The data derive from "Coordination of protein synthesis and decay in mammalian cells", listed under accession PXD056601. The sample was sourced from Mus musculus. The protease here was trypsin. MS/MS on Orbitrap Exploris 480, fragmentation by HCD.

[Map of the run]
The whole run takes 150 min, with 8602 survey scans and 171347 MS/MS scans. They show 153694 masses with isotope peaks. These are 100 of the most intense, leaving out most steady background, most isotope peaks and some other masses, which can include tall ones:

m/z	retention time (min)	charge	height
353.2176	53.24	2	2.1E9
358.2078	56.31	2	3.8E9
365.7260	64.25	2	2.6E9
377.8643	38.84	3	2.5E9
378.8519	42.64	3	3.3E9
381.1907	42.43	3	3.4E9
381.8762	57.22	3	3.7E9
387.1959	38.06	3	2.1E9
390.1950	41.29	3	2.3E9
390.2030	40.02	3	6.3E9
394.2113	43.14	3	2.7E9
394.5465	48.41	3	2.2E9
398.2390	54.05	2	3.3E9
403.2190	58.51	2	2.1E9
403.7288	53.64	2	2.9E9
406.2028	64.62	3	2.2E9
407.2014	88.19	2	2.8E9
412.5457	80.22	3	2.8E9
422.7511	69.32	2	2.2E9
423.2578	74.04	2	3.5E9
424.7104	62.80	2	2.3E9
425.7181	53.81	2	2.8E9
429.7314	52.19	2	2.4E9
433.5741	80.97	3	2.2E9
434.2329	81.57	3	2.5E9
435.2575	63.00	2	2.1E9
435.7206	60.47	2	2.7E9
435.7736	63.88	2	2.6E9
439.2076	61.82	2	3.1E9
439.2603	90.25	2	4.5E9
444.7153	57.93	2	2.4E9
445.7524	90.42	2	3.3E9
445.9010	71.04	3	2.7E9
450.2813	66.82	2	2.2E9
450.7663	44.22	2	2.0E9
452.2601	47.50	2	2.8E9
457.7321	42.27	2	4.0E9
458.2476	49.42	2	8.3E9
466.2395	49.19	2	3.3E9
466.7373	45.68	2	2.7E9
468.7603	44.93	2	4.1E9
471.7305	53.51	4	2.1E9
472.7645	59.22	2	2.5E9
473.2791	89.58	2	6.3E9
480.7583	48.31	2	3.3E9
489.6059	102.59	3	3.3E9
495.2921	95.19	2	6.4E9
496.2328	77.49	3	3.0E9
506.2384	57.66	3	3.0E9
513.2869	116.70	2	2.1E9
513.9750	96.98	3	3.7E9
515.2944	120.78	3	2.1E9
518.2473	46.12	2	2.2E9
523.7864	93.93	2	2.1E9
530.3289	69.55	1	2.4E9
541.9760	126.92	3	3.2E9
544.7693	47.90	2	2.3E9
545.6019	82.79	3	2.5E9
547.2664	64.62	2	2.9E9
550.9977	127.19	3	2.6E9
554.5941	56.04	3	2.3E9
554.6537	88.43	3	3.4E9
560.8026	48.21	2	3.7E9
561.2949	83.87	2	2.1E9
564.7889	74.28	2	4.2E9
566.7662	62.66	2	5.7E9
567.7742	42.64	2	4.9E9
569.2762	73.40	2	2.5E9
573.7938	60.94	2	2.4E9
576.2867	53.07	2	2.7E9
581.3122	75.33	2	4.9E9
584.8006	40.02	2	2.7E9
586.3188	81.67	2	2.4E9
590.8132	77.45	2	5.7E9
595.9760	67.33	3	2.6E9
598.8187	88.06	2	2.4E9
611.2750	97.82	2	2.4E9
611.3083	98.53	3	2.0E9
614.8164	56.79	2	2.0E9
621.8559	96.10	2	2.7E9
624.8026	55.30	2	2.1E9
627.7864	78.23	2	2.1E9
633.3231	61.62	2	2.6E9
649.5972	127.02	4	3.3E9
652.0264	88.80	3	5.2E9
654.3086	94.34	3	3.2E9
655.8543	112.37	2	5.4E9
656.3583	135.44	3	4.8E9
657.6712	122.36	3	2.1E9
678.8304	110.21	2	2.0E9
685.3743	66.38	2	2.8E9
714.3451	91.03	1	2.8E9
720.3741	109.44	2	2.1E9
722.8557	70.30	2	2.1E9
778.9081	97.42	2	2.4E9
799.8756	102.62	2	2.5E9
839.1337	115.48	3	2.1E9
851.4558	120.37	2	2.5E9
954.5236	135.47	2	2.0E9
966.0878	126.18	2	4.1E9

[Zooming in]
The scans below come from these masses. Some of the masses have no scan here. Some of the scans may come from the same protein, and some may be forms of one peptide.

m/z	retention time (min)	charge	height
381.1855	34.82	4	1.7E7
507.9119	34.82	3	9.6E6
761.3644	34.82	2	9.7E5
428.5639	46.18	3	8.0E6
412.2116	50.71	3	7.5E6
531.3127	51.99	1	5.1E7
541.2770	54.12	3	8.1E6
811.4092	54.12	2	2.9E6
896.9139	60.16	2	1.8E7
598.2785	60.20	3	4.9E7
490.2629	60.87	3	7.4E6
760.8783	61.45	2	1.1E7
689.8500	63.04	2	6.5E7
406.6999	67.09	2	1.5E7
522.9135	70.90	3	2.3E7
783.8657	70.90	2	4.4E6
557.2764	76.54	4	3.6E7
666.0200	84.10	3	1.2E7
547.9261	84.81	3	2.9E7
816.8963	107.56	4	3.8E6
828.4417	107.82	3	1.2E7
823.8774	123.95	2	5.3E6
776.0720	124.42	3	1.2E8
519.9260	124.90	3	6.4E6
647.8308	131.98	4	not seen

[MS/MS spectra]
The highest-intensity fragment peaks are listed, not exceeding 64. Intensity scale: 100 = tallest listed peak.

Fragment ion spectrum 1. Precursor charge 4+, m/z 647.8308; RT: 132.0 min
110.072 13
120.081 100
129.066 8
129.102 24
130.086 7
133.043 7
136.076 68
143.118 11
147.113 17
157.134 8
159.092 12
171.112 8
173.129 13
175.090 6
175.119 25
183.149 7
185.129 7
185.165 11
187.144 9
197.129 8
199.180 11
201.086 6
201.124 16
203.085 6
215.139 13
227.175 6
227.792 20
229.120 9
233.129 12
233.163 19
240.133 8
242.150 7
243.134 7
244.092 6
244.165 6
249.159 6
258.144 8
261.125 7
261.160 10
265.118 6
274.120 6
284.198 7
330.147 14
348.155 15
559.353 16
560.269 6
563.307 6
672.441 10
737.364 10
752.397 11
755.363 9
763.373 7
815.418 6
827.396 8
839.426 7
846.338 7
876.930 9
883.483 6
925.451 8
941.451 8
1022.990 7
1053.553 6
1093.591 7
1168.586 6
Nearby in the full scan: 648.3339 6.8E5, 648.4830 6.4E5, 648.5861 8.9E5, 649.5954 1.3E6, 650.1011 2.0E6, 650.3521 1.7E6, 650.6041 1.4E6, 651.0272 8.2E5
Sequences that fit: {"FLGLLYEVEENIDKAVEC(+57.02)YKR": "99%"}
Source protein: E3 SUMO-protein ligase RanBP2 (Ranbp2, Q9ERU9)
Fragment ions:
110.072 13 ?
120.081 100 immonium F
129.066 8 ?
129.102 24 ?
130.086 7 ?
133.043 7 immonium C(cam)
136.076 68 immonium Y
143.118 11 ?
147.113 17 ?
157.134 8 ?
159.092 12 ?
171.112 8 ?
173.129 13 ?
175.090 6 ?
175.119 25 y1
183.149 7 ?
185.129 7 ?
185.165 11 ?
187.144 9 ?
197.129 8 ?
199.180 11 ?
201.086 6 ?
201.124 16 ?
203.085 6 ?
215.139 13 ?
227.175 6 ?
227.792 20 ?
229.120 9 ?
233.129 12 ?
233.163 19 a2
240.133 8 ?
242.150 7 ?
243.134 7 ?
244.092 6 ?
244.165 6 ?
249.159 6 ?
258.144 8 ?
261.125 7 ?
261.160 10 b2
265.118 6 ?
274.120 6 ?
284.198 7 int LGL
330.147 14 ?
348.155 15 ?
559.353 16 ?
560.269 6 ?
563.307 6 ?
672.441 10 ?
737.364 10 ?
752.397 11 ?
755.363 9 y5
763.373 7 ?
815.418 6 ?
827.396 8 y13++
839.426 7 ?
846.338 7 ?
876.930 9 y14++
883.483 6 ?
925.451 8 y7
941.451 8 y15++
1022.990 7 y16++
1053.553 6 y8
1093.591 7 ?
1168.586 6 y9

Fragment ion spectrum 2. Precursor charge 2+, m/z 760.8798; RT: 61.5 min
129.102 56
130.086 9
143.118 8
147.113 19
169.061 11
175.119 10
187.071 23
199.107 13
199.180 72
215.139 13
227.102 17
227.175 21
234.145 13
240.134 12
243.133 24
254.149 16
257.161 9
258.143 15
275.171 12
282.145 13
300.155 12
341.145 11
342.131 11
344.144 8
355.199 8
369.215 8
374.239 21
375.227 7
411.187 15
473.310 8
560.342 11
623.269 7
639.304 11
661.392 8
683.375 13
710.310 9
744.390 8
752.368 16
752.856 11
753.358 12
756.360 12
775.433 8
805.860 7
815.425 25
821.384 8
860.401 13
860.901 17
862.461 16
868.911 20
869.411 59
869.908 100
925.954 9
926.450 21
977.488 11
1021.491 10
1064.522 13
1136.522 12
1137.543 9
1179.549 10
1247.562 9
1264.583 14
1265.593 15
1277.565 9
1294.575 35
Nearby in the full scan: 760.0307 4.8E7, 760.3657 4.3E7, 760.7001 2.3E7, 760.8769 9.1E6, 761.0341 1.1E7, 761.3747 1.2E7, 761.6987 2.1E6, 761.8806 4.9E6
Sequences that fit: {"ILDDSDSNTSVVQK": "90%"}
Source protein: E3 SUMO-protein ligase RanBP2 (Ranbp2, Q9ERU9)
Fragment ions:
129.102 56 y1-H2O
130.086 9 y1-NH3
143.118 8 ?
147.113 19 y1
169.061 11 ?
175.119 10 ?
187.071 23 ?
199.107 13 ?
199.180 72 a2
215.139 13 ?
227.102 17 ?
227.175 21 b2
234.145 13 ?
240.134 12 ?
243.133 24 ?
254.149 16 ?
257.161 9 y2-H2O
258.143 15 y2-NH3
275.171 12 y2
282.145 13 ?
300.155 12 ?
341.145 11 ?
342.131 11 ?
344.144 8 int LDD
355.199 8 ?
369.215 8 ?
374.239 21 y3
375.227 7 ?
411.187 15 ?
473.310 8 y4
560.342 11 y5
623.269 7 ?
639.304 11 ?
661.392 8 y6
683.375 13 ?
710.310 9 ?
744.390 8 ?
752.368 16 precursor-NH3++
752.856 11 ?
753.358 12 ?
756.360 12 ?
775.433 8 y7
805.860 7 ?
815.425 25 ?
821.384 8 ?
860.401 13 ?
860.901 17 ?
862.461 16 y8
868.911 20 ?
869.411 59 ?
869.908 100 ?
925.954 9 ?
926.450 21 ?
977.488 11 y9
1021.491 10 ?
1064.522 13 y10
1136.522 12 ?
1137.543 9 ?
1179.549 10 y11
1247.562 9 ?
1264.583 14 ?
1265.593 15 ?
1277.565 9 ?
1294.575 35 y12

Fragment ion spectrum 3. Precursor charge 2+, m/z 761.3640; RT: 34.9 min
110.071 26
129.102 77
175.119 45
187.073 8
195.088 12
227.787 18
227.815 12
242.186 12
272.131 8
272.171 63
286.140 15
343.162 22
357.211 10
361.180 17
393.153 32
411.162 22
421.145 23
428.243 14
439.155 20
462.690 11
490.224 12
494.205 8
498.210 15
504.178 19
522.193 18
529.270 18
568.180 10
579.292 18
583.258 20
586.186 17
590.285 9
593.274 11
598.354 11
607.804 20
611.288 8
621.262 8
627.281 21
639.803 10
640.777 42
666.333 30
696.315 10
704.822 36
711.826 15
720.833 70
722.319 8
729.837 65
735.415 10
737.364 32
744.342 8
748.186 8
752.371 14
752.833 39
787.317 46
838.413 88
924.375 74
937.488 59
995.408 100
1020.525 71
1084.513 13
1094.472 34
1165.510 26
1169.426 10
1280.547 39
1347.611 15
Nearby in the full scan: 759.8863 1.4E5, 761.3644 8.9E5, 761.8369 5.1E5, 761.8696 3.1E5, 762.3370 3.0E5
Sequences that fit: {"LKDAVAHC(+57.02)HEADR": "99%"}
Source protein: E3 SUMO-protein ligase RanBP2 (Ranbp2, Q9ERU9)
Fragment ions:
110.071 26 immonium H
129.102 77 ?
175.119 45 y1
187.073 8 ?
195.088 12 ?
227.787 18 ?
227.815 12 ?
242.186 12 b2
272.131 8 y2-H2O
272.171 63 ?
286.140 15 int DAV
343.162 22 ?
357.211 10 b3
361.180 17 y3
393.153 32 ?
411.162 22 ?
421.145 23 ?
428.243 14 b4
439.155 20 ?
462.690 11 y7++
490.224 12 y4
494.205 8 ?
498.210 15 y8++
504.178 19 ?
522.193 18 ?
529.270 18 ?
568.180 10 ?
579.292 18 ?
583.258 20 y10++
586.186 17 ?
590.285 9 ?
593.274 11 ?
598.354 11 b6
607.804 20 ?
611.288 8 ?
621.262 8 ?
627.281 21 y5
639.803 10 ?
640.777 42 y11++
666.333 30 ?
696.315 10 y12-NH3++
704.822 36 y12++
711.826 15 ?
720.833 70 ?
722.319 8 ?
729.837 65 ?
735.415 10 b7
737.364 32 ?
744.342 8 ?
748.186 8 ?
752.371 14 precursor-H2O++
752.833 39 ?
787.317 46 y6
838.413 88 ?
924.375 74 y7
937.488 59 ?
995.408 100 y8
1020.525 71 ?
1084.513 13 ?
1094.472 34 y9
1165.510 26 y10
1169.426 10 ?
1280.547 39 y11
1347.611 15 b12

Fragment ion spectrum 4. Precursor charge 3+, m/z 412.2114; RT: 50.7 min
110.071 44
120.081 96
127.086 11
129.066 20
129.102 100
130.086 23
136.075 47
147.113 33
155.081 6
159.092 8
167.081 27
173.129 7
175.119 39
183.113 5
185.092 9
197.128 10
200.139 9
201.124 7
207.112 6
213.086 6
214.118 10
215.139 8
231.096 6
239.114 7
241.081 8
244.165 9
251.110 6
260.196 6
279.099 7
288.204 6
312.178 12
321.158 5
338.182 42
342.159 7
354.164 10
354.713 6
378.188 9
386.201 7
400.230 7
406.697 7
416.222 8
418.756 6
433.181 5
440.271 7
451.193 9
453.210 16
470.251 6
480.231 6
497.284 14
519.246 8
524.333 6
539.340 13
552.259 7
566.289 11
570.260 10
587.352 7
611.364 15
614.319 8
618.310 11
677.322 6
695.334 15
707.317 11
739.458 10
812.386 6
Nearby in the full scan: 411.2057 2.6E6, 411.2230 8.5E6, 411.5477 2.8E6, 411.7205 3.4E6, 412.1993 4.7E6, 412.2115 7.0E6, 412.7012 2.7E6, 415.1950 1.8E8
Sequences that fit: {"FKFGHVDQEK": "99%"}
Source protein: E3 SUMO-protein ligase RanBP2 (Ranbp2, Q9ERU9)
Fragment ions:
110.071 44 immonium H
120.081 96 immonium F
127.086 11 ?
129.066 20 ?
129.102 100 y1-H2O
130.086 23 y1-NH3
136.075 47 ?
147.113 33 y1
155.081 6 ?
159.092 8 ?
167.081 27 ?
173.129 7 ?
175.119 39 ?
183.113 5 ?
185.092 9 ?
197.128 10 ?
200.139 9 ?
201.124 7 ?
207.112 6 ?
213.086 6 ?
214.118 10 ?
215.139 8 ?
231.096 6 ?
239.114 7 ?
241.081 8 ?
244.165 9 ?
251.110 6 ?
260.196 6 ?
279.099 7 ?
288.204 6 ?
312.178 12 ?
321.158 5 ?
338.182 42 ?
342.159 7 int FGH
354.164 10 ?
354.713 6 ?
378.188 9 y6++
386.201 7 y3-H2O
400.230 7 ?
406.697 7 y7++
416.222 8 ?
418.756 6 ?
433.181 5 ?
440.271 7 ?
451.193 9 ?
453.210 16 ?
470.251 6 int KFGH
480.231 6 b8++
497.284 14 ?
519.246 8 y4
524.333 6 ?
539.340 13 ?
552.259 7 ?
566.289 11 ?
570.260 10 ?
587.352 7 ?
611.364 15 ?
614.319 8 ?
618.310 11 y5
677.322 6 ?
695.334 15 ?
707.317 11 ?
739.458 10 ?
812.386 6 y7

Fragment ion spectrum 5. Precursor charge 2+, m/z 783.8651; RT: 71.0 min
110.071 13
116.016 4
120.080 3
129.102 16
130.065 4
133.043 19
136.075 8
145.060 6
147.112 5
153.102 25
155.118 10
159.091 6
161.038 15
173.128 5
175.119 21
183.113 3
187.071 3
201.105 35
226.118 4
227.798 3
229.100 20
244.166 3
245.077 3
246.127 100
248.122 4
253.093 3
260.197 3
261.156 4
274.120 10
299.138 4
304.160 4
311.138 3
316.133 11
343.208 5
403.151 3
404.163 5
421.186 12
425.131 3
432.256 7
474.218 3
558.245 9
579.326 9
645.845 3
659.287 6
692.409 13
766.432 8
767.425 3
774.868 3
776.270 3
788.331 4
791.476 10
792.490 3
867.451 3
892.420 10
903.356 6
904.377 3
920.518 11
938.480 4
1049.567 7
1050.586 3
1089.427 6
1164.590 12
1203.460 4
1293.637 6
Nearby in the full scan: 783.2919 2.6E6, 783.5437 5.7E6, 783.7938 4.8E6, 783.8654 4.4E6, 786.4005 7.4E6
Sequences that fit: {"SGEEDEEVLFKER": "99%"}
Source protein: E3 SUMO-protein ligase RanBP2 (Ranbp2, Q9ERU9)
Fragment ions:
110.071 13 ?
116.016 4 ?
120.080 3 immonium F
129.102 16 ?
130.065 4 ?
133.043 19 ?
136.075 8 ?
145.060 6 b2
147.112 5 ?
153.102 25 ?
155.118 10 ?
159.091 6 ?
161.038 15 ?
173.128 5 ?
175.119 21 y1
183.113 3 ?
187.071 3 ?
201.105 35 ?
226.118 4 ?
227.798 3 ?
229.100 20 ?
244.166 3 ?
245.077 3 ?
246.127 100 ?
248.122 4 ?
253.093 3 ?
260.197 3 ?
261.156 4 ?
274.120 10 ?
299.138 4 ?
304.160 4 y2
311.138 3 ?
316.133 11 ?
343.208 5 ?
403.151 3 b4
404.163 5 ?
421.186 12 ?
425.131 3 ?
432.256 7 y3
474.218 3 ?
558.245 9 ?
579.326 9 y4
645.845 3 ?
659.287 6 ?
692.409 13 y5
766.432 8 ?
767.425 3 ?
774.868 3 precursor-H2O++
776.270 3 b7
788.331 4 ?
791.476 10 y6
792.490 3 ?
867.451 3 ?
892.420 10 ?
903.356 6 ?
904.377 3 ?
920.518 11 y7
938.480 4 ?
1049.567 7 y8
1050.586 3 ?
1089.427 6 ?
1164.590 12 y9
1203.460 4 ?
1293.637 6 y10

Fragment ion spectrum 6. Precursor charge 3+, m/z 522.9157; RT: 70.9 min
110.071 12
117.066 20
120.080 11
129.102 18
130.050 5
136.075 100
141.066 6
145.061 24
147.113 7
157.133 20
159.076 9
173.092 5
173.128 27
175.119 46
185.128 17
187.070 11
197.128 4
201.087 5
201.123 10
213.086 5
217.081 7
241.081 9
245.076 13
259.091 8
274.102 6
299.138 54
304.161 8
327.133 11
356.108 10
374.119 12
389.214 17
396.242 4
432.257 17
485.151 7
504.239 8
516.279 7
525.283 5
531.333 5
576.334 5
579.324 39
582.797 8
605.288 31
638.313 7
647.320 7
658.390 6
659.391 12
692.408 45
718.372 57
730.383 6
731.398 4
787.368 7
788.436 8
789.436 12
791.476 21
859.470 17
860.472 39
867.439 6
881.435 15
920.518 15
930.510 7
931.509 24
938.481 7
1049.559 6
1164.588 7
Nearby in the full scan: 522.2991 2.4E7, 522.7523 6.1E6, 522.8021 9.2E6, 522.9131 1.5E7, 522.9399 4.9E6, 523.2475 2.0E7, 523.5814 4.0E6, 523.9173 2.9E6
Same neutral mass as scan 5, at another charge and at about the same time. Shared peaks include scan 5's y2, y3, y4, y5, y6, y7, y8 and y9.
Sequences that fit: {"SGEEDEEVLFKER": "99%"}
Source protein: E3 SUMO-protein ligase RanBP2 (Ranbp2, Q9ERU9)
Fragment ions:
110.071 12 ?
117.066 20 a2
120.080 11 immonium F
129.102 18 ?
130.050 5 ?
136.075 100 ?
141.066 6 ?
145.061 24 b2
147.113 7 ?
157.133 20 ?
159.076 9 ?
173.092 5 ?
173.128 27 ?
175.119 46 y1
185.128 17 ?
187.070 11 ?
197.128 4 ?
201.087 5 ?
201.123 10 ?
213.086 5 ?
217.081 7 ?
241.081 9 ?
245.076 13 ?
259.091 8 ?
274.102 6 b3
299.138 54 ?
304.161 8 y2
327.133 11 ?
356.108 10 int EED-H2O
374.119 12 int EED
389.214 17 ?
396.242 4 y6++
432.257 17 y3
485.151 7 ?
504.239 8 ?
516.279 7 y8-H2O++
525.283 5 y8++
531.333 5 ?
576.334 5 ?
579.324 39 y4
582.797 8 y9++
605.288 31 ?
638.313 7 y10-H2O++
647.320 7 y10++
658.390 6 ?
659.391 12 ?
692.408 45 y5
718.372 57 ?
730.383 6 ?
731.398 4 ?
787.368 7 ?
788.436 8 ?
789.436 12 ?
791.476 21 y6
859.470 17 ?
860.472 39 ?
867.439 6 ?
881.435 15 ?
920.518 15 y7
930.510 7 ?
931.509 24 ?
938.481 7 ?
1049.559 6 y8
1164.588 7 y9

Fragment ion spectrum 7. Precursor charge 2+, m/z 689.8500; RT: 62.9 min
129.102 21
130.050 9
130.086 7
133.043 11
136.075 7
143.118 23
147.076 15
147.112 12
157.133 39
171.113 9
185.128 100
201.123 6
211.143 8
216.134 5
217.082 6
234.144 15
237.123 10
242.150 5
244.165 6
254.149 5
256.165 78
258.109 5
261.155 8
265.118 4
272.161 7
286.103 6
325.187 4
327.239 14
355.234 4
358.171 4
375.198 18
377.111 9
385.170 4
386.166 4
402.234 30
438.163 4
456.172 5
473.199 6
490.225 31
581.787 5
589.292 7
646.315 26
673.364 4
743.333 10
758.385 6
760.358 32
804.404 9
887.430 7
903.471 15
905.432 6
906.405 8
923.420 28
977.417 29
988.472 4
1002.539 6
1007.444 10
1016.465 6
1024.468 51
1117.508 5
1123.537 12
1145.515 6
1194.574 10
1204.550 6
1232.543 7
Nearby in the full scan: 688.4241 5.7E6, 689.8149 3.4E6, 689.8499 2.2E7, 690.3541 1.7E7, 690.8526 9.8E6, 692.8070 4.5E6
Sequences that fit: {"LAAVTYNGVDNNK": "99%"}
Source protein: Septin-7 (Septin7, O55131)
Fragment ions:
129.102 21 y1-H2O
130.050 9 ?
130.086 7 y1-NH3
133.043 11 ?
136.075 7 immonium Y
143.118 23 int AV-CO
147.076 15 ?
147.112 12 y1
157.133 39 a2
171.113 9 int AV
185.128 100 b2
201.123 6 int VT
211.143 8 ?
216.134 5 ?
217.082 6 ?
234.144 15 ?
237.123 10 int TY-CO
242.150 5 int AAV
244.165 6 ?
254.149 5 int AVT-H2O
256.165 78 b3
258.109 5 ?
261.155 8 y2
265.118 4 int TY
272.161 7 int AVT
286.103 6 ?
325.187 4 ?
327.239 14 a4
355.234 4 b4
358.171 4 y3-NH3
375.198 18 y3
377.111 9 ?
385.170 4 ?
386.166 4 int NGVD
402.234 30 ?
438.163 4 ?
456.172 5 ?
473.199 6 y4-NH3
490.225 31 y4
581.787 5 ?
589.292 7 y5
646.315 26 y6
673.364 4 ?
743.333 10 y7-NH3
758.385 6 ?
760.358 32 y7
804.404 9 ?
887.430 7 ?
903.471 15 ?
905.432 6 ?
906.405 8 ?
923.420 28 y8
977.417 29 ?
988.472 4 ?
1002.539 6 ?
1007.444 10 y9-NH3
1016.465 6 ?
1024.468 51 y9
1117.508 5 ?
1123.537 12 y10
1145.515 6 ?
1194.574 10 y11
1204.550 6 ?
1232.543 7 ?

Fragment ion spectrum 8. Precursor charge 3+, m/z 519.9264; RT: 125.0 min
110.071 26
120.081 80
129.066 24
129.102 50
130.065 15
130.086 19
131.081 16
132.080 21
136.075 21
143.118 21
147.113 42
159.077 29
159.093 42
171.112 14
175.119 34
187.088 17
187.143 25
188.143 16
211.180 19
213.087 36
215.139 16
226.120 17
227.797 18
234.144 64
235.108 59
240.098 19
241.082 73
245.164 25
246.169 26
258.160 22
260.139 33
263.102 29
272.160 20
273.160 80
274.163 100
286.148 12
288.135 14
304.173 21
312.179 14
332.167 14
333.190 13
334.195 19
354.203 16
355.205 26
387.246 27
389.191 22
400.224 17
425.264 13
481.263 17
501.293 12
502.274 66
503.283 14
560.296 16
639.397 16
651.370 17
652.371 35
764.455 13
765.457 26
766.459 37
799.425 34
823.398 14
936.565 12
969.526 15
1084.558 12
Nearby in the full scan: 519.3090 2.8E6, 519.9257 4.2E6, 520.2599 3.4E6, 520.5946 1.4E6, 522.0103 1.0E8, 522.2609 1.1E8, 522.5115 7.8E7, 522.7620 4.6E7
Sequences that fit: {"TWWDAVC(+57.02)TLIHR": "99%"}
Source protein: E3 SUMO-protein ligase RanBP2 (Ranbp2, Q9ERU9)
Fragment ions:
110.071 26 immonium H
120.081 80 ?
129.066 24 ?
129.102 50 ?
130.065 15 ?
130.086 19 ?
131.081 16 ?
132.080 21 ?
136.075 21 ?
143.118 21 ?
147.113 42 ?
159.077 29 ?
159.093 42 immonium W
171.112 14 ?
175.119 34 y1
187.088 17 ?
187.143 25 ?
188.143 16 ?
211.180 19 ?
213.087 36 ?
215.139 16 ?
226.120 17 ?
227.797 18 ?
234.144 64 ?
235.108 59 ?
240.098 19 ?
241.082 73 ?
245.164 25 ?
246.169 26 ?
258.160 22 ?
260.139 33 a2
263.102 29 ?
272.160 20 ?
273.160 80 ?
274.163 100 ?
286.148 12 ?
288.135 14 b2
304.173 21 ?
312.179 14 y2
332.167 14 ?
333.190 13 ?
334.195 19 ?
354.203 16 ?
355.205 26 ?
387.246 27 ?
389.191 22 ?
400.224 17 y6++
425.264 13 y3
481.263 17 ?
501.293 12 ?
502.274 66 ?
503.283 14 ?
560.296 16 ?
639.397 16 y5
651.370 17 ?
652.371 35 ?
764.455 13 ?
765.457 26 ?
766.459 37 ?
799.425 34 y6
823.398 14 ?
936.565 12 ?
969.526 15 y8
1084.558 12 y9

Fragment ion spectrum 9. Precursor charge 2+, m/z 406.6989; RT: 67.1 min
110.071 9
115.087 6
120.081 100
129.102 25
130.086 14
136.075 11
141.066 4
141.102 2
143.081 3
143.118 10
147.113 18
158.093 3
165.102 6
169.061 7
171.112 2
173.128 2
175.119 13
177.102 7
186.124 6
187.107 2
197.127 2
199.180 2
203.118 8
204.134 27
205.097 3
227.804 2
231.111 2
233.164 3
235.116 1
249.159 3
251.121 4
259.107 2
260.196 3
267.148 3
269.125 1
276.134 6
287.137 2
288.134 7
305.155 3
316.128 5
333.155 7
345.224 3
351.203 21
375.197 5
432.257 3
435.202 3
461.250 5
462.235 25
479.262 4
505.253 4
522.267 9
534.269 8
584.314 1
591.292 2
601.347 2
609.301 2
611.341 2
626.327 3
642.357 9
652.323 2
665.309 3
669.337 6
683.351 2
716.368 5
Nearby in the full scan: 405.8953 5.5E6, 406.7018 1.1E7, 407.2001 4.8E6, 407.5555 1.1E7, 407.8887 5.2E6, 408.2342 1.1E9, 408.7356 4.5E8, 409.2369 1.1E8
Sequences that fit: {"EGFQFGK": "99%"}
Source protein: E3 SUMO-protein ligase RanBP2 (Ranbp2, Q9ERU9)
Fragment ions:
110.071 9 ?
115.087 6 ?
120.081 100 immonium F
129.102 25 y1-H2O
130.086 14 y1-NH3
136.075 11 ?
141.066 4 ?
141.102 2 ?
143.081 3 ?
143.118 10 ?
147.113 18 y1
158.093 3 ?
165.102 6 ?
169.061 7 b2-H2O
171.112 2 ?
173.128 2 ?
175.119 13 ?
177.102 7 int GF-CO
186.124 6 y2-H2O
187.107 2 y2-NH3
197.127 2 ?
199.180 2 ?
203.118 8 ?
204.134 27 y2
205.097 3 int GF
227.804 2 ?
231.111 2 ?
233.164 3 ?
235.116 1 ?
249.159 3 ?
251.121 4 ?
259.107 2 ?
260.196 3 ?
267.148 3 ?
269.125 1 ?
276.134 6 int FQ
287.137 2 ?
288.134 7 ?
305.155 3 y5-NH3++
316.128 5 b3-H2O
333.155 7 int GFQ
345.224 3 ?
351.203 21 y3
375.197 5 ?
432.257 3 ?
435.202 3 ?
461.250 5 y4-H2O
462.235 25 y4-NH3
479.262 4 y4
505.253 4 ?
522.267 9 ?
534.269 8 ?
584.314 1 ?
591.292 2 ?
601.347 2 ?
609.301 2 y5-NH3
611.341 2 ?
626.327 3 y5
642.357 9 ?
652.323 2 ?
665.309 3 ?
669.337 6 ?
683.351 2 y6
716.368 5 ?

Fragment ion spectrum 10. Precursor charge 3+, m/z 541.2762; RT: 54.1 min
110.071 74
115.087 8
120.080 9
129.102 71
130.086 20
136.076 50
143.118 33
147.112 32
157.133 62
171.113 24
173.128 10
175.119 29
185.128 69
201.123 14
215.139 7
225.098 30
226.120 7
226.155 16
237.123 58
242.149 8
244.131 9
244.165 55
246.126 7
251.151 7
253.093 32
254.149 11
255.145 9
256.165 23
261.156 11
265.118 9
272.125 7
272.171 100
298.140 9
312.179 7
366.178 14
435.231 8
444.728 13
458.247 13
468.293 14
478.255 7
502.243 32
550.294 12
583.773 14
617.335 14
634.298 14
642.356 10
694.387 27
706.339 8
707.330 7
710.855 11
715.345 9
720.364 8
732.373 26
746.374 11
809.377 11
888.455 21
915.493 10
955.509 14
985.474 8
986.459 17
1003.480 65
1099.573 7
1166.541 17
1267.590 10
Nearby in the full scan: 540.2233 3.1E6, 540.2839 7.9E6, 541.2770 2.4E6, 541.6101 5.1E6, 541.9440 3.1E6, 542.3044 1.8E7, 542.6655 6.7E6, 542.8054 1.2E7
Against scan 7, this peptide measures about 243.12 Da heavier. The peaks in common include that scan's b2, b3, y1 and y2. Shifted by that mass: scan 7's y7 to 1003.480 (y9 here), y8 to 1166.541 (y10 here), y9 to 1267.590 (y11 here).
Sequences that fit: {"LAAVTYN(+0.98)GVDNNKNK": "99%"}
Source protein: Septin-7 (Septin7, O55131)
Fragment ions:
110.071 74 ?
115.087 8 ?
120.080 9 ?
129.102 71 y1-H2O
130.086 20 y1-NH3
136.076 50 immonium Y
143.118 33 ?
147.112 32 y1
157.133 62 a2
171.113 24 ?
173.128 10 ?
175.119 29 ?
185.128 69 b2
201.123 14 ?
215.139 7 ?
225.098 30 ?
226.120 7 ?
226.155 16 ?
237.123 58 ?
242.149 8 int AAV
244.131 9 y2-NH3
244.165 55 ?
246.126 7 ?
251.151 7 ?
253.093 32 ?
254.149 11 ?
255.145 9 ?
256.165 23 b3
261.156 11 y2
265.118 9 ?
272.125 7 int N(+0.98)GV
272.171 100 ?
298.140 9 ?
312.179 7 ?
366.178 14 ?
435.231 8 ?
444.728 13 y8++
458.247 13 ?
468.293 14 ?
478.255 7 ?
502.243 32 y9++
550.294 12 ?
583.773 14 y10++
617.335 14 y5
634.298 14 y11++
642.356 10 ?
694.387 27 ?
706.339 8 ?
707.330 7 ?
710.855 11 ?
715.345 9 ?
720.364 8 ?
732.373 26 ?
746.374 11 ?
809.377 11 ?
888.455 21 y8
915.493 10 ?
955.509 14 ?
985.474 8 y9-H2O
986.459 17 y9-NH3
1003.480 65 y9
1099.573 7 ?
1166.541 17 y10
1267.590 10 y11

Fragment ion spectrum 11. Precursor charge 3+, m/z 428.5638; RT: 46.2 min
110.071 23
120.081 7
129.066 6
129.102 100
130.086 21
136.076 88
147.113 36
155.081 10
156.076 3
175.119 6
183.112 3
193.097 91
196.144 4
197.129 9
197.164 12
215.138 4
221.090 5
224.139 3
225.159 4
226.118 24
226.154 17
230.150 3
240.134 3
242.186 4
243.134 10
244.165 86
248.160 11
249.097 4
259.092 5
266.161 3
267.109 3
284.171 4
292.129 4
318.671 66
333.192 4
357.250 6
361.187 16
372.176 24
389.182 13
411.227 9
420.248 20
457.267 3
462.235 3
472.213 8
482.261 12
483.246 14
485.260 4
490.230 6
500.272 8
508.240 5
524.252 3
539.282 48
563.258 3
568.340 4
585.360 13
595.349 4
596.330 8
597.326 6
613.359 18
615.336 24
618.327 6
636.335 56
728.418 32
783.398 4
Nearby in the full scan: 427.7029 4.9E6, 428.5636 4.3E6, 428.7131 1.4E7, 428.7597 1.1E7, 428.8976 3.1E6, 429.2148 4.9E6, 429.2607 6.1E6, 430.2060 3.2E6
Sequences that fit: {"QIMKEIQEHK": "90%"}
Source protein: Septin-7 (Septin7, O55131)
Fragment ions:
110.071 23 immonium H
120.081 7 ?
129.066 6 ?
129.102 100 y1-H2O
130.086 21 y1-NH3
136.076 88 ?
147.113 36 y1
155.081 10 ?
156.076 3 ?
175.119 6 ?
183.112 3 ?
193.097 91 ?
196.144 4 ?
197.129 9 ?
197.164 12 ?
215.138 4 ?
221.090 5 ?
224.139 3 b2-H2O
225.159 4 ?
226.118 24 ?
226.154 17 ?
230.150 3 ?
240.134 3 ?
242.186 4 ?
243.134 10 ?
244.165 86 ?
248.160 11 ?
249.097 4 ?
259.092 5 ?
266.161 3 y2-H2O
267.109 3 ?
284.171 4 y2
292.129 4 ?
318.671 66 y5-H2O++
333.192 4 ?
357.250 6 ?
361.187 16 ?
372.176 24 ?
389.182 13 ?
411.227 9 ?
420.248 20 ?
457.267 3 ?
462.235 3 ?
472.213 8 ?
482.261 12 ?
483.246 14 ?
485.260 4 ?
490.230 6 ?
500.272 8 ?
508.240 5 ?
524.252 3 y4-NH3
539.282 48 ?
563.258 3 ?
568.340 4 ?
585.360 13 ?
595.349 4 ?
596.330 8 ?
597.326 6 ?
613.359 18 ?
615.336 24 ?
618.327 6 ?
636.335 56 y5-H2O
728.418 32 ?
783.398 4 y6
Probable co-eluting peptide: KLEEIPK [z=2] - 242.186 b2, 244.165 y2, 357.250 y3, 500.272 b4, 613.359 b5, 615.336 y5, 728.418 y6

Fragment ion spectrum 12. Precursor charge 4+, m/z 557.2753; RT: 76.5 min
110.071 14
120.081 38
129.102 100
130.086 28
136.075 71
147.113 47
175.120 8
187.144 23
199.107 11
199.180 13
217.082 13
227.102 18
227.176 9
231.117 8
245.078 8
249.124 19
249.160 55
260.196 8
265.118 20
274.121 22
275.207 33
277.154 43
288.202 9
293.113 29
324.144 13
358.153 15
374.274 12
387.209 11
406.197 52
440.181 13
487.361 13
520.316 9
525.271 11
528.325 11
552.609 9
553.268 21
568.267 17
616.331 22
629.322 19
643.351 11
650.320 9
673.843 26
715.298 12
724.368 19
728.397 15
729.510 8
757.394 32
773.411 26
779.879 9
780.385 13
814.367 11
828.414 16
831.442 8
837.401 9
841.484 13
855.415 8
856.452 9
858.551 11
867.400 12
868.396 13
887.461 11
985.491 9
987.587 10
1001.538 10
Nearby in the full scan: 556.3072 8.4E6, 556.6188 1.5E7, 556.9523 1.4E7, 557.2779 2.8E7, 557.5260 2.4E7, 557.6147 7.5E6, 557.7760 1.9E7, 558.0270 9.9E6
Sequences that fit: {"IYEFPETDDEEENKLVKK": "99%"}
Source protein: Septin-7 (Septin7, O55131)
Fragment ions:
110.071 14 ?
120.081 38 immonium F
129.102 100 y1-H2O
130.086 28 y1-NH3
136.075 71 immonium Y
147.113 47 y1
175.120 8 ?
187.144 23 ?
199.107 11 int PE-CO
199.180 13 ?
217.082 13 int TD
227.102 18 int PE
227.176 9 ?
231.117 8 ?
245.078 8 int DE
249.124 19 ?
249.160 55 a2
260.196 8 ?
265.118 20 int YE-CO
274.121 22 ?
275.207 33 y2
277.154 43 b2
288.202 9 ?
293.113 29 int YE
324.144 13 ?
358.153 15 ?
374.274 12 y3
387.209 11 ?
406.197 52 b3
440.181 13 int YEF
487.361 13 y4
520.316 9 ?
525.271 11 a4
528.325 11 ?
552.609 9 ?
553.268 21 b4
568.267 17 ?
616.331 22 y10++
629.322 19 ?
643.351 11 ?
650.320 9 b5
673.843 26 y11++
715.298 12 ?
724.368 19 y12++
728.397 15 ?
729.510 8 y6
757.394 32 ?
773.411 26 ?
779.879 9 y13-H2O++
780.385 13 y13-NH3++
814.367 11 ?
828.414 16 y14-H2O++
831.442 8 ?
837.401 9 ?
841.484 13 ?
855.415 8 ?
856.452 9 ?
858.551 11 y7
867.400 12 ?
868.396 13 ?
887.461 11 ?
985.491 9 ?
987.587 10 y8
1001.538 10 ?
Probable co-eluting peptide: HWPFM(+15.99)VVNDAGRPK [z=3] - 324.144 b2, 528.325 y5, 568.267 b4, 643.351 y6, 715.298 b5, 757.394 y7, 814.367 b6

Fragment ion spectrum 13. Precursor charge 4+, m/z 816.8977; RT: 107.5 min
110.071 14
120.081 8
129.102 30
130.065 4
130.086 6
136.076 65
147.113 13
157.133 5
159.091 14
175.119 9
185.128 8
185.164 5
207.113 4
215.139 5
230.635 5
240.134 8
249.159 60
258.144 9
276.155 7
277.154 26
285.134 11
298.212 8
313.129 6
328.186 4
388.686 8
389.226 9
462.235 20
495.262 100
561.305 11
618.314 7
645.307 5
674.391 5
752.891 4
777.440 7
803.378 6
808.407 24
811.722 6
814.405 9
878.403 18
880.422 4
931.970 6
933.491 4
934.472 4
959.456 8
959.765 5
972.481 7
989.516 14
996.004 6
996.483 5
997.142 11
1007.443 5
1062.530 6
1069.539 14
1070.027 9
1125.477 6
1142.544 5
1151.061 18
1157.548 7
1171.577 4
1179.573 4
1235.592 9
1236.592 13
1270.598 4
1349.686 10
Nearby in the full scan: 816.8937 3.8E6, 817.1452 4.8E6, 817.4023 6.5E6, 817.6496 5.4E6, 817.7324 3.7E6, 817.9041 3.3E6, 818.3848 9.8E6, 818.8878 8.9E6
Sequences that fit: {"LYLDDSEKPLEENLADNDKEC(+57.02)VIVWEK": "90%"}
Source protein: E3 SUMO-protein ligase RanBP2 (Ranbp2, Q9ERU9)
Fragment ions:
110.071 14 ?
120.081 8 ?
129.102 30 y1-H2O
130.065 4 ?
130.086 6 y1-NH3
136.076 65 immonium Y
147.113 13 y1
157.133 5 ?
159.091 14 immonium W
175.119 9 ?
185.128 8 ?
185.164 5 ?
207.113 4 ?
215.139 5 ?
230.635 5 ?
240.134 8 ?
249.159 60 a2
258.144 9 y2-H2O
276.155 7 y2
277.154 26 b2
285.134 11 ?
298.212 8 ?
313.129 6 ?
328.186 4 ?
388.686 8 ?
389.226 9 ?
462.235 20 y3
495.262 100 ?
561.305 11 y4
618.314 7 ?
645.307 5 ?
674.391 5 y5
752.891 4 ?
777.440 7 ?
803.378 6 y13++
808.407 24 ?
811.722 6 ?
814.405 9 ?
878.403 18 ?
880.422 4 ?
931.970 6 ?
933.491 4 y7
934.472 4 ?
959.456 8 ?
959.765 5 ?
972.481 7 ?
989.516 14 ?
996.004 6 ?
996.483 5 ?
997.142 11 b25+++
1007.443 5 ?
1062.530 6 y8
1069.539 14 ?
1070.027 9 ?
1125.477 6 ?
1142.544 5 y19-NH3++
1151.061 18 y19++
1157.548 7 b20-H2O++
1171.577 4 ?
1179.573 4 ?
1235.592 9 ?
1236.592 13 ?
1270.598 4 ?
1349.686 10 ?

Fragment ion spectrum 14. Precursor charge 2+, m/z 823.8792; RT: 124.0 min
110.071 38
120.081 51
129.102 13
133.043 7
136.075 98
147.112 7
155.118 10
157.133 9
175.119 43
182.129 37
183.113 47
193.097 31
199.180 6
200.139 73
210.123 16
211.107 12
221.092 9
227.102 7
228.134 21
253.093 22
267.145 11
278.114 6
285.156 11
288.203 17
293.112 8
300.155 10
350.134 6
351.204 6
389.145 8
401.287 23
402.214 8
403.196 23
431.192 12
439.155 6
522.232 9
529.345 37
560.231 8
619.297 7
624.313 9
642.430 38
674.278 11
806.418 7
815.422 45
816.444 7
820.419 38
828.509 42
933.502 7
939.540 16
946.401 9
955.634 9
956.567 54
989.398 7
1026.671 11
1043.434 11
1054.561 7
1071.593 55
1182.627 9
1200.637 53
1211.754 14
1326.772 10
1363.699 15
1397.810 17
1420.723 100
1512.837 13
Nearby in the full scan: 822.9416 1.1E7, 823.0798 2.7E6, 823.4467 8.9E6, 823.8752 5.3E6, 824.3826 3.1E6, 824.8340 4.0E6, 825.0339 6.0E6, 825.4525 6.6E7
Sequences that fit: {"DGFSFC(+57.02)IPVSADGFK": "90%"}
Source protein: E3 SUMO-protein ligase RanBP2 (Ranbp2, Q9ERU9)
Fragment ions:
110.071 38 ?
120.081 51 immonium F
129.102 13 y1-H2O
133.043 7 immonium C(cam)
136.075 98 ?
147.112 7 y1
155.118 10 ?
157.133 9 ?
175.119 43 ?
182.129 37 ?
183.113 47 ?
193.097 31 ?
199.180 6 ?
200.139 73 ?
210.123 16 ?
211.107 12 ?
221.092 9 ?
227.102 7 ?
228.134 21 ?
253.093 22 ?
267.145 11 ?
278.114 6 ?
285.156 11 ?
288.203 17 ?
293.112 8 ?
300.155 10 ?
350.134 6 ?
351.204 6 y3
389.145 8 b4-H2O
401.287 23 ?
402.214 8 ?
403.196 23 ?
431.192 12 ?
439.155 6 ?
522.232 9 ?
529.345 37 ?
560.231 8 ?
619.297 7 ?
624.313 9 ?
642.430 38 ?
674.278 11 ?
806.418 7 ?
815.422 45 ?
816.444 7 ?
820.419 38 y8
828.509 42 ?
933.502 7 y9
939.540 16 ?
946.401 9 ?
955.634 9 ?
956.567 54 ?
989.398 7 ?
1026.671 11 ?
1043.434 11 ?
1054.561 7 ?
1071.593 55 ?
1182.627 9 ?
1200.637 53 ?
1211.754 14 ?
1326.772 10 ?
1363.699 15 ?
1397.810 17 ?
1420.723 100 ?
1512.837 13 ?
Probable co-eluting peptide: QVGYEDQWLQLLR [z=2] - 175.119 y1, 228.134 b2, 285.156 b3, 288.203 y2, 401.287 y3, 529.345 y4, 642.430 y5, 828.509 y6, 956.567 y7, 1071.593 y8, 1200.637 y9, 1363.699 y10, 1420.723 y11

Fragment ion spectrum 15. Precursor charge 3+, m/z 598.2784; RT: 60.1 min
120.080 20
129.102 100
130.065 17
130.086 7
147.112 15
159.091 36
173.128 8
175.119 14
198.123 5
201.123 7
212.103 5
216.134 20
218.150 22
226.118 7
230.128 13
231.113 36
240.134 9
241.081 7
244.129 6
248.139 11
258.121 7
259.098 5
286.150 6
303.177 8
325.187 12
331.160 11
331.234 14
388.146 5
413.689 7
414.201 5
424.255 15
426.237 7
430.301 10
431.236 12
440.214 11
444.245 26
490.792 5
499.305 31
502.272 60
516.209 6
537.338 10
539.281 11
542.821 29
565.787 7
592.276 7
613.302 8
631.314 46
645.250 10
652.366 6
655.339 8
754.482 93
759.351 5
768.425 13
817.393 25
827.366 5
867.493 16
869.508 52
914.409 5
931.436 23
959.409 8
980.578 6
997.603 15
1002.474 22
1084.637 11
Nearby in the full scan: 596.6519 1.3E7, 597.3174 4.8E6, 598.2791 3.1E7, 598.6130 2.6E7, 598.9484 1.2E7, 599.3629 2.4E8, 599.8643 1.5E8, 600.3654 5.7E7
Sequences that fit: {"QFEEEKANWEAQQR": "99%"}
Source protein: Septin-7 (Septin7, O55131)
Fragment ions:
120.080 20 immonium F
129.102 100 ?
130.065 17 ?
130.086 7 ?
147.112 15 ?
159.091 36 immonium W
173.128 8 ?
175.119 14 y1
198.123 5 ?
201.123 7 ?
212.103 5 ?
216.134 20 ?
218.150 22 ?
226.118 7 ?
230.128 13 ?
231.113 36 ?
240.134 9 ?
241.081 7 ?
244.129 6 ?
248.139 11 a2
258.121 7 b2-H2O
259.098 5 ?
286.150 6 y2-NH3
303.177 8 y2
325.187 12 ?
331.160 11 ?
331.234 14 ?
388.146 5 b3-NH3
413.689 7 ?
414.201 5 ?
424.255 15 ?
426.237 7 ?
430.301 10 ?
431.236 12 y3
440.214 11 ?
444.245 26 ?
490.792 5 ?
499.305 31 ?
502.272 60 y4
516.209 6 b4-H2O
537.338 10 ?
539.281 11 ?
542.821 29 ?
565.787 7 y9++
592.276 7 precursor-H2O+++
613.302 8 y5-H2O
631.314 46 y5
645.250 10 b5-H2O
652.366 6 ?
655.339 8 ?
754.482 93 ?
759.351 5 y12++
768.425 13 ?
817.393 25 y6
827.366 5 ?
867.493 16 ?
869.508 52 ?
914.409 5 y7-NH3
931.436 23 y7
959.409 8 b8-NH3
980.578 6 ?
997.603 15 ?
1002.474 22 y8
1084.637 11 ?

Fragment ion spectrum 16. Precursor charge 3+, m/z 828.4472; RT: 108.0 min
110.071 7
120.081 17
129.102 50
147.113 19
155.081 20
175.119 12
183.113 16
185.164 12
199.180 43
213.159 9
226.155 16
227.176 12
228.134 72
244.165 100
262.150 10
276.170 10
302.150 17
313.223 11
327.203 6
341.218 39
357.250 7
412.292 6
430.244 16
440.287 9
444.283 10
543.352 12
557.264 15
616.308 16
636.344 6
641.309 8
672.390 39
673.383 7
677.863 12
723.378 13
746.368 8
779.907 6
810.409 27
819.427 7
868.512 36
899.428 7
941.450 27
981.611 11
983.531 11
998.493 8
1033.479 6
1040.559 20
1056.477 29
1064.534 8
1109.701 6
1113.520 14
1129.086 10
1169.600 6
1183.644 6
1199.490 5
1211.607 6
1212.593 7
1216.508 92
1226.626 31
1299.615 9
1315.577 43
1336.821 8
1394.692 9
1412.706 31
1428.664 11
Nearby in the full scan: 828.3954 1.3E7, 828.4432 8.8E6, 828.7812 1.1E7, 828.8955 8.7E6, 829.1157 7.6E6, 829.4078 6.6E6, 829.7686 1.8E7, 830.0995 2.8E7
Compared with scan 2, this peptide measures about 962.57 Da heavier. Recurring here: scan 2's b2 and y1. Shifted by that mass: scan 2's y3 to 1336.821 (y12 here).
Sequences that fit: {"ILDDSDSNTSVVQKLPVPLESVK": "90%"}
Source protein: E3 SUMO-protein ligase RanBP2 (Ranbp2, Q9ERU9)
Fragment ions:
110.071 7 ?
120.081 17 ?
129.102 50 y1-H2O
147.113 19 y1
155.081 20 ?
175.119 12 ?
183.113 16 ?
185.164 12 ?
199.180 43 a2
213.159 9 ?
226.155 16 ?
227.176 12 b2
228.134 72 ?
244.165 100 ?
262.150 10 ?
276.170 10 ?
302.150 17 ?
313.223 11 ?
327.203 6 ?
341.218 39 ?
357.250 7 ?
412.292 6 ?
430.244 16 ?
440.287 9 ?
444.283 10 ?
543.352 12 ?
557.264 15 ?
616.308 16 ?
636.344 6 ?
641.309 8 ?
672.390 39 y6
673.383 7 ?
677.863 12 ?
723.378 13 ?
746.368 8 ?
779.907 6 ?
810.409 27 ?
819.427 7 ?
868.512 36 y8
899.428 7 ?
941.450 27 ?
981.611 11 y9
983.531 11 ?
998.493 8 ?
1033.479 6 ?
1040.559 20 ?
1056.477 29 ?
1064.534 8 ?
1109.701 6 y10
1113.520 14 ?
1129.086 10 y21++
1169.600 6 ?
1183.644 6 ?
1199.490 5 ?
1211.607 6 ?
1212.593 7 ?
1216.508 92 ?
1226.626 31 ?
1299.615 9 ?
1315.577 43 ?
1336.821 8 y12
1394.692 9 ?
1412.706 31 ?
1428.664 11 ?

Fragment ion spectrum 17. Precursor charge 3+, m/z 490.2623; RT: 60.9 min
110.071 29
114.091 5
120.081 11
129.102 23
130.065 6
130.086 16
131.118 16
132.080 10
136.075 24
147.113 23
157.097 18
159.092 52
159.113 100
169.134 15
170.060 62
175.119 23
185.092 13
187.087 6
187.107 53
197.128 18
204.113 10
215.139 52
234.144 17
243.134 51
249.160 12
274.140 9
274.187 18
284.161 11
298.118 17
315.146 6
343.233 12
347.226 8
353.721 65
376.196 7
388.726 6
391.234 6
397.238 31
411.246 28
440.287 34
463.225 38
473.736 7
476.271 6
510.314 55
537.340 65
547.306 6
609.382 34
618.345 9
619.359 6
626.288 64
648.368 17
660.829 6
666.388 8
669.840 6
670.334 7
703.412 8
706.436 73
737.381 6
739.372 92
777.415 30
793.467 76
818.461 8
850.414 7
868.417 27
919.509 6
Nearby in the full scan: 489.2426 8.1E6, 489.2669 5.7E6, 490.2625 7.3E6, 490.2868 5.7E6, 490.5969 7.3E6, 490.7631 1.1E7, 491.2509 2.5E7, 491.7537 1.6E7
Sequences that fit: {"LQNGHTSLAAELSK": "90%"}
Source protein: E3 SUMO-protein ligase RanBP2 (Ranbp2, Q9ERU9)
Fragment ions:
110.071 29 immonium H
114.091 5 ?
120.081 11 ?
129.102 23 y1-H2O
130.065 6 ?
130.086 16 y1-NH3
131.118 16 ?
132.080 10 ?
136.075 24 ?
147.113 23 y1
157.097 18 ?
159.092 52 ?
159.113 100 ?
169.134 15 ?
170.060 62 ?
175.119 23 ?
185.092 13 ?
187.087 6 ?
187.107 53 ?
197.128 18 ?
204.113 10 ?
215.139 52 ?
234.144 17 y2
243.134 51 ?
249.160 12 ?
274.140 9 ?
274.187 18 ?
284.161 11 ?
298.118 17 ?
315.146 6 ?
343.233 12 ?
347.226 8 y3
353.721 65 ?
376.196 7 ?
388.726 6 ?
391.234 6 ?
397.238 31 ?
411.246 28 ?
440.287 34 ?
463.225 38 ?
473.736 7 ?
476.271 6 y4
510.314 55 ?
537.340 65 ?
547.306 6 y5
609.382 34 ?
618.345 9 y6
619.359 6 ?
626.288 64 ?
648.368 17 ?
660.829 6 ?
666.388 8 ?
669.840 6 y13-NH3++
670.334 7 ?
703.412 8 ?
706.436 73 ?
737.381 6 ?
739.372 92 ?
777.415 30 ?
793.467 76 ?
818.461 8 y8
850.414 7 ?
868.417 27 ?
919.509 6 y9

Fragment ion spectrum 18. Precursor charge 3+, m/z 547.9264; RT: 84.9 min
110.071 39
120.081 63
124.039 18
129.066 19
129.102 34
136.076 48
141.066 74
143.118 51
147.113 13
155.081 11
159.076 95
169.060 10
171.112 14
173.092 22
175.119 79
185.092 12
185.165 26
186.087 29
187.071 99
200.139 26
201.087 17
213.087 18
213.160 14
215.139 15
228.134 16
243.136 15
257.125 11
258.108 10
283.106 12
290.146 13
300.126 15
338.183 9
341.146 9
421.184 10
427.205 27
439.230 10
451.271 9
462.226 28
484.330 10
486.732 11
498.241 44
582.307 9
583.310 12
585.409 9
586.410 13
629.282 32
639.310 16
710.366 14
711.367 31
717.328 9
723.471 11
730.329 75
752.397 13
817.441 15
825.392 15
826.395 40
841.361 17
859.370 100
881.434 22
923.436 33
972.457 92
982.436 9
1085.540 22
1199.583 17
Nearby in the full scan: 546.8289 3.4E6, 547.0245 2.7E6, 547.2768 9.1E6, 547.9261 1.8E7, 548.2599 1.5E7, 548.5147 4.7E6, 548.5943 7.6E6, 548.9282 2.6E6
Sequences that fit: {"GEAGQNLLETMAHDR": "99%"}
Source protein: E3 SUMO-protein ligase RanBP2 (Ranbp2, Q9ERU9)
Fragment ions:
110.071 39 immonium H
120.081 63 ?
124.039 18 ?
129.066 19 int AG
129.102 34 ?
136.076 48 ?
141.066 74 ?
143.118 51 ?
147.113 13 ?
155.081 11 ?
159.076 95 a2
169.060 10 b2-H2O
171.112 14 ?
173.092 22 int EA-CO
175.119 79 y1
185.092 12 ?
185.165 26 ?
186.087 29 int GQ
187.071 99 b2
200.139 26 int NL-CO
201.087 17 int EA
213.087 18 ?
213.160 14 ?
215.139 15 int LE-CO
228.134 16 int NL
243.136 15 int LE
257.125 11 int AGQ
258.108 10 b3
283.106 12 ?
290.146 13 y2
300.126 15 ?
338.183 9 ?
341.146 9 ?
421.184 10 y7-H2O++
427.205 27 y3
439.230 10 ?
451.271 9 ?
462.226 28 y12+++
484.330 10 ?
486.732 11 y8++
498.241 44 y4
582.307 9 ?
583.310 12 ?
585.409 9 ?
586.410 13 ?
629.282 32 y5
639.310 16 ?
710.366 14 ?
711.367 31 ?
717.328 9 ?
723.471 11 ?
730.329 75 y6
752.397 13 ?
817.441 15 ?
825.392 15 ?
826.395 40 ?
841.361 17 y7-H2O
859.370 100 y7
881.434 22 ?
923.436 33 ?
972.457 92 y8
982.436 9 ?
1085.540 22 y9
1199.583 17 y10

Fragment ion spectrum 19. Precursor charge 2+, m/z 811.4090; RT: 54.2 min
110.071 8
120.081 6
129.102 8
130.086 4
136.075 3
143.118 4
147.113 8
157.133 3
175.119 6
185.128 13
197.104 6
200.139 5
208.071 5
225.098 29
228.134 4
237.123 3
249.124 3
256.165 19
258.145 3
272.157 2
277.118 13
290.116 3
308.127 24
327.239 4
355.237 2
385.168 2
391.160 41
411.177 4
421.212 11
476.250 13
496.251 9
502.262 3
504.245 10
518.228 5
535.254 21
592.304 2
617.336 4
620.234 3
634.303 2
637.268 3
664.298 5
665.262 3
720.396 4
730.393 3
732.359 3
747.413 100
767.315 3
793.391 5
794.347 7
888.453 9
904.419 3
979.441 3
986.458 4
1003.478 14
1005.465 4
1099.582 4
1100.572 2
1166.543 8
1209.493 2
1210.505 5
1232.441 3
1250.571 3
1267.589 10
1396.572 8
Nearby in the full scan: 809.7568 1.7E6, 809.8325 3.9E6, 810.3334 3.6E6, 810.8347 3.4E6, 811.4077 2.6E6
The same neutral mass as scan 10, at another charge and at about the same time. Recurring here: that scan's b3, y1, y5, y8, y9, y10, y11 and y11++.
Sequences that fit: {"LAAVTYN(+0.98)GVDNNKNK": "99%"}
Source protein: Septin-7 (Septin7, O55131)
Fragment ions:
110.071 8 ?
120.081 6 ?
129.102 8 y1-H2O
130.086 4 y1-NH3
136.075 3 immonium Y
143.118 4 ?
147.113 8 y1
157.133 3 a2
175.119 6 ?
185.128 13 b2
197.104 6 ?
200.139 5 ?
208.071 5 ?
225.098 29 ?
228.134 4 ?
237.123 3 ?
249.124 3 ?
256.165 19 b3
258.145 3 ?
272.157 2 ?
277.118 13 ?
290.116 3 ?
308.127 24 ?
327.239 4 a4
355.237 2 b4
385.168 2 ?
391.160 41 ?
411.177 4 ?
421.212 11 ?
476.250 13 ?
496.251 9 ?
502.262 3 ?
504.245 10 ?
518.228 5 ?
535.254 21 ?
592.304 2 ?
617.336 4 y5
620.234 3 ?
634.303 2 y11++
637.268 3 ?
664.298 5 ?
665.262 3 ?
720.396 4 ?
730.393 3 ?
732.359 3 y6
747.413 100 ?
767.315 3 ?
793.391 5 ?
794.347 7 ?
888.453 9 y8
904.419 3 ?
979.441 3 ?
986.458 4 y9-NH3
1003.478 14 y9
1005.465 4 ?
1099.582 4 ?
1100.572 2 ?
1166.543 8 y10
1209.493 2 ?
1210.505 5 ?
1232.441 3 ?
1250.571 3 y11-NH3
1267.589 10 y11
1396.572 8 ?

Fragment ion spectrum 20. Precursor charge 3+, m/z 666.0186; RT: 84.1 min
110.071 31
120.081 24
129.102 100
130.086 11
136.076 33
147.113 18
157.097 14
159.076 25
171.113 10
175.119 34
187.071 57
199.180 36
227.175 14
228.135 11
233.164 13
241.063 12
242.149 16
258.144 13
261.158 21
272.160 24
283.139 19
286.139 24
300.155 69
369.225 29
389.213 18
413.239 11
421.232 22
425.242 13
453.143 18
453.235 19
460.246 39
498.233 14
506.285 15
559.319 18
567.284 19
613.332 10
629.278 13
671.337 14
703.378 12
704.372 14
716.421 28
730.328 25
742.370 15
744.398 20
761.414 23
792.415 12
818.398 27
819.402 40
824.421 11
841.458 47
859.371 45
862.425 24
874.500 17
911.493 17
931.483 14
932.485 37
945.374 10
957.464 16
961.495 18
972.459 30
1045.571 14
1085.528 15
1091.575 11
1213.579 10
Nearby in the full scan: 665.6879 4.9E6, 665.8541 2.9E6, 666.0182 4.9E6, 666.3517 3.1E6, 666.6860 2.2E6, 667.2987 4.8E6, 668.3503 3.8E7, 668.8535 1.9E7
Relative to scan 18, the neutral mass is about 354.28 Da heavier. Recurring here: scan 18's y1, y5, y6, y7, y8 and y9.
Sequences that fit: {"LIKGEAGQNLLETMAHDR": "90%"}
Source protein: E3 SUMO-protein ligase RanBP2 (Ranbp2, Q9ERU9)
Fragment ions:
110.071 31 immonium H
120.081 24 ?
129.102 100 ?
130.086 11 ?
136.076 33 ?
147.113 18 ?
157.097 14 ?
159.076 25 ?
171.113 10 ?
175.119 34 y1
187.071 57 ?
199.180 36 a2
227.175 14 b2
228.135 11 ?
233.164 13 ?
241.063 12 ?
242.149 16 ?
258.144 13 ?
261.158 21 ?
272.160 24 ?
283.139 19 ?
286.139 24 ?
300.155 69 ?
369.225 29 ?
389.213 18 ?
413.239 11 ?
421.232 22 ?
425.242 13 ?
453.143 18 ?
453.235 19 ?
460.246 39 ?
498.233 14 ?
506.285 15 ?
559.319 18 ?
567.284 19 ?
613.332 10 ?
629.278 13 y5
671.337 14 ?
703.378 12 ?
704.372 14 ?
716.421 28 ?
730.328 25 y6
742.370 15 ?
744.398 20 ?
761.414 23 ?
792.415 12 ?
818.398 27 ?
819.402 40 ?
824.421 11 ?
841.458 47 ?
859.371 45 y7
862.425 24 ?
874.500 17 ?
911.493 17 b9
931.483 14 ?
932.485 37 ?
945.374 10 ?
957.464 16 ?
961.495 18 ?
972.459 30 y8
1045.571 14 ?
1085.528 15 y9
1091.575 11 ?
1213.579 10 ?
Probable co-eluting peptide: DALLAGLKQDEPGQVANQK [z=3] - 147.113 y1, 187.071 b2, 300.155 b3, 389.213 y3, 413.239 b4, 559.319 y5, 744.398 y7, 1213.579 y11

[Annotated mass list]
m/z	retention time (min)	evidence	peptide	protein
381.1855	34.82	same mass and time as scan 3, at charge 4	LKDAVAHC(+57.02)HEADR	Ranbp2
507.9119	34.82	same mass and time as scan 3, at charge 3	LKDAVAHC(+57.02)HEADR	Ranbp2
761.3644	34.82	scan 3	LKDAVAHC(+57.02)HEADR	Ranbp2
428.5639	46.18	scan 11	QIMKEIQEHK	Septin7
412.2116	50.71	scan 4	FKFGHVDQEK	Ranbp2
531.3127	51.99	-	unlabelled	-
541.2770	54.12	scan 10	LAAVTYN(+0.98)GVDNNKNK	Septin7
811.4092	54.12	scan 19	LAAVTYN(+0.98)GVDNNKNK	Septin7
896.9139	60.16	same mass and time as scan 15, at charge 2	QFEEEKANWEAQQR	Septin7
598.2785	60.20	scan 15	QFEEEKANWEAQQR	Septin7
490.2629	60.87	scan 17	LQNGHTSLAAELSK	Ranbp2
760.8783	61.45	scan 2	ILDDSDSNTSVVQK	Ranbp2
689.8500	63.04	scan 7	LAAVTYNGVDNNK	Septin7
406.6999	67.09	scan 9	EGFQFGK	Ranbp2
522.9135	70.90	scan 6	SGEEDEEVLFKER	Ranbp2
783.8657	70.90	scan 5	SGEEDEEVLFKER	Ranbp2
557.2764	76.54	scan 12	IYEFPETDDEEENKLVKK	Septin7
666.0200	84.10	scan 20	LIKGEAGQNLLETMAHDR	Ranbp2
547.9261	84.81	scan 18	GEAGQNLLETMAHDR	Ranbp2
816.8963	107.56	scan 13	LYLDDSEKPLEENLADNDKEC(+57.02)VIVWEK	Ranbp2
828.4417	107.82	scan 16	ILDDSDSNTSVVQKLPVPLESVK	Ranbp2
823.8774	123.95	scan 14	DGFSFC(+57.02)IPVSADGFK	Ranbp2
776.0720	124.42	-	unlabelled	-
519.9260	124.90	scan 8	TWWDAVC(+57.02)TLIHR	Ranbp2
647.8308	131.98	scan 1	FLGLLYEVEENIDKAVEC(+57.02)YKR	Ranbp2

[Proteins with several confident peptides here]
- Scans 1, 2, 3, 4, 5, 6, 8, 9, 13, 14, 16, 17, 18 and 20: 13 peptides of E3 SUMO-protein ligase RanBP2 (Ranbp2, Q9ERU9). These scans cover residues 65-85, 181-193, 333-350, 530-541, 721-743, 1694-1703, 1722-1736, 1794-1800, 2525-2551, 2754-2766 and 2876-2889 of its 3053 residues.
- Scans 7, 10, 11, 12, 15 and 19: 5 peptides of Septin-7 (Septin7, O55131). These scans cover residues 209-218, 221-238, 313-327 and 402-415 of its 436 residues.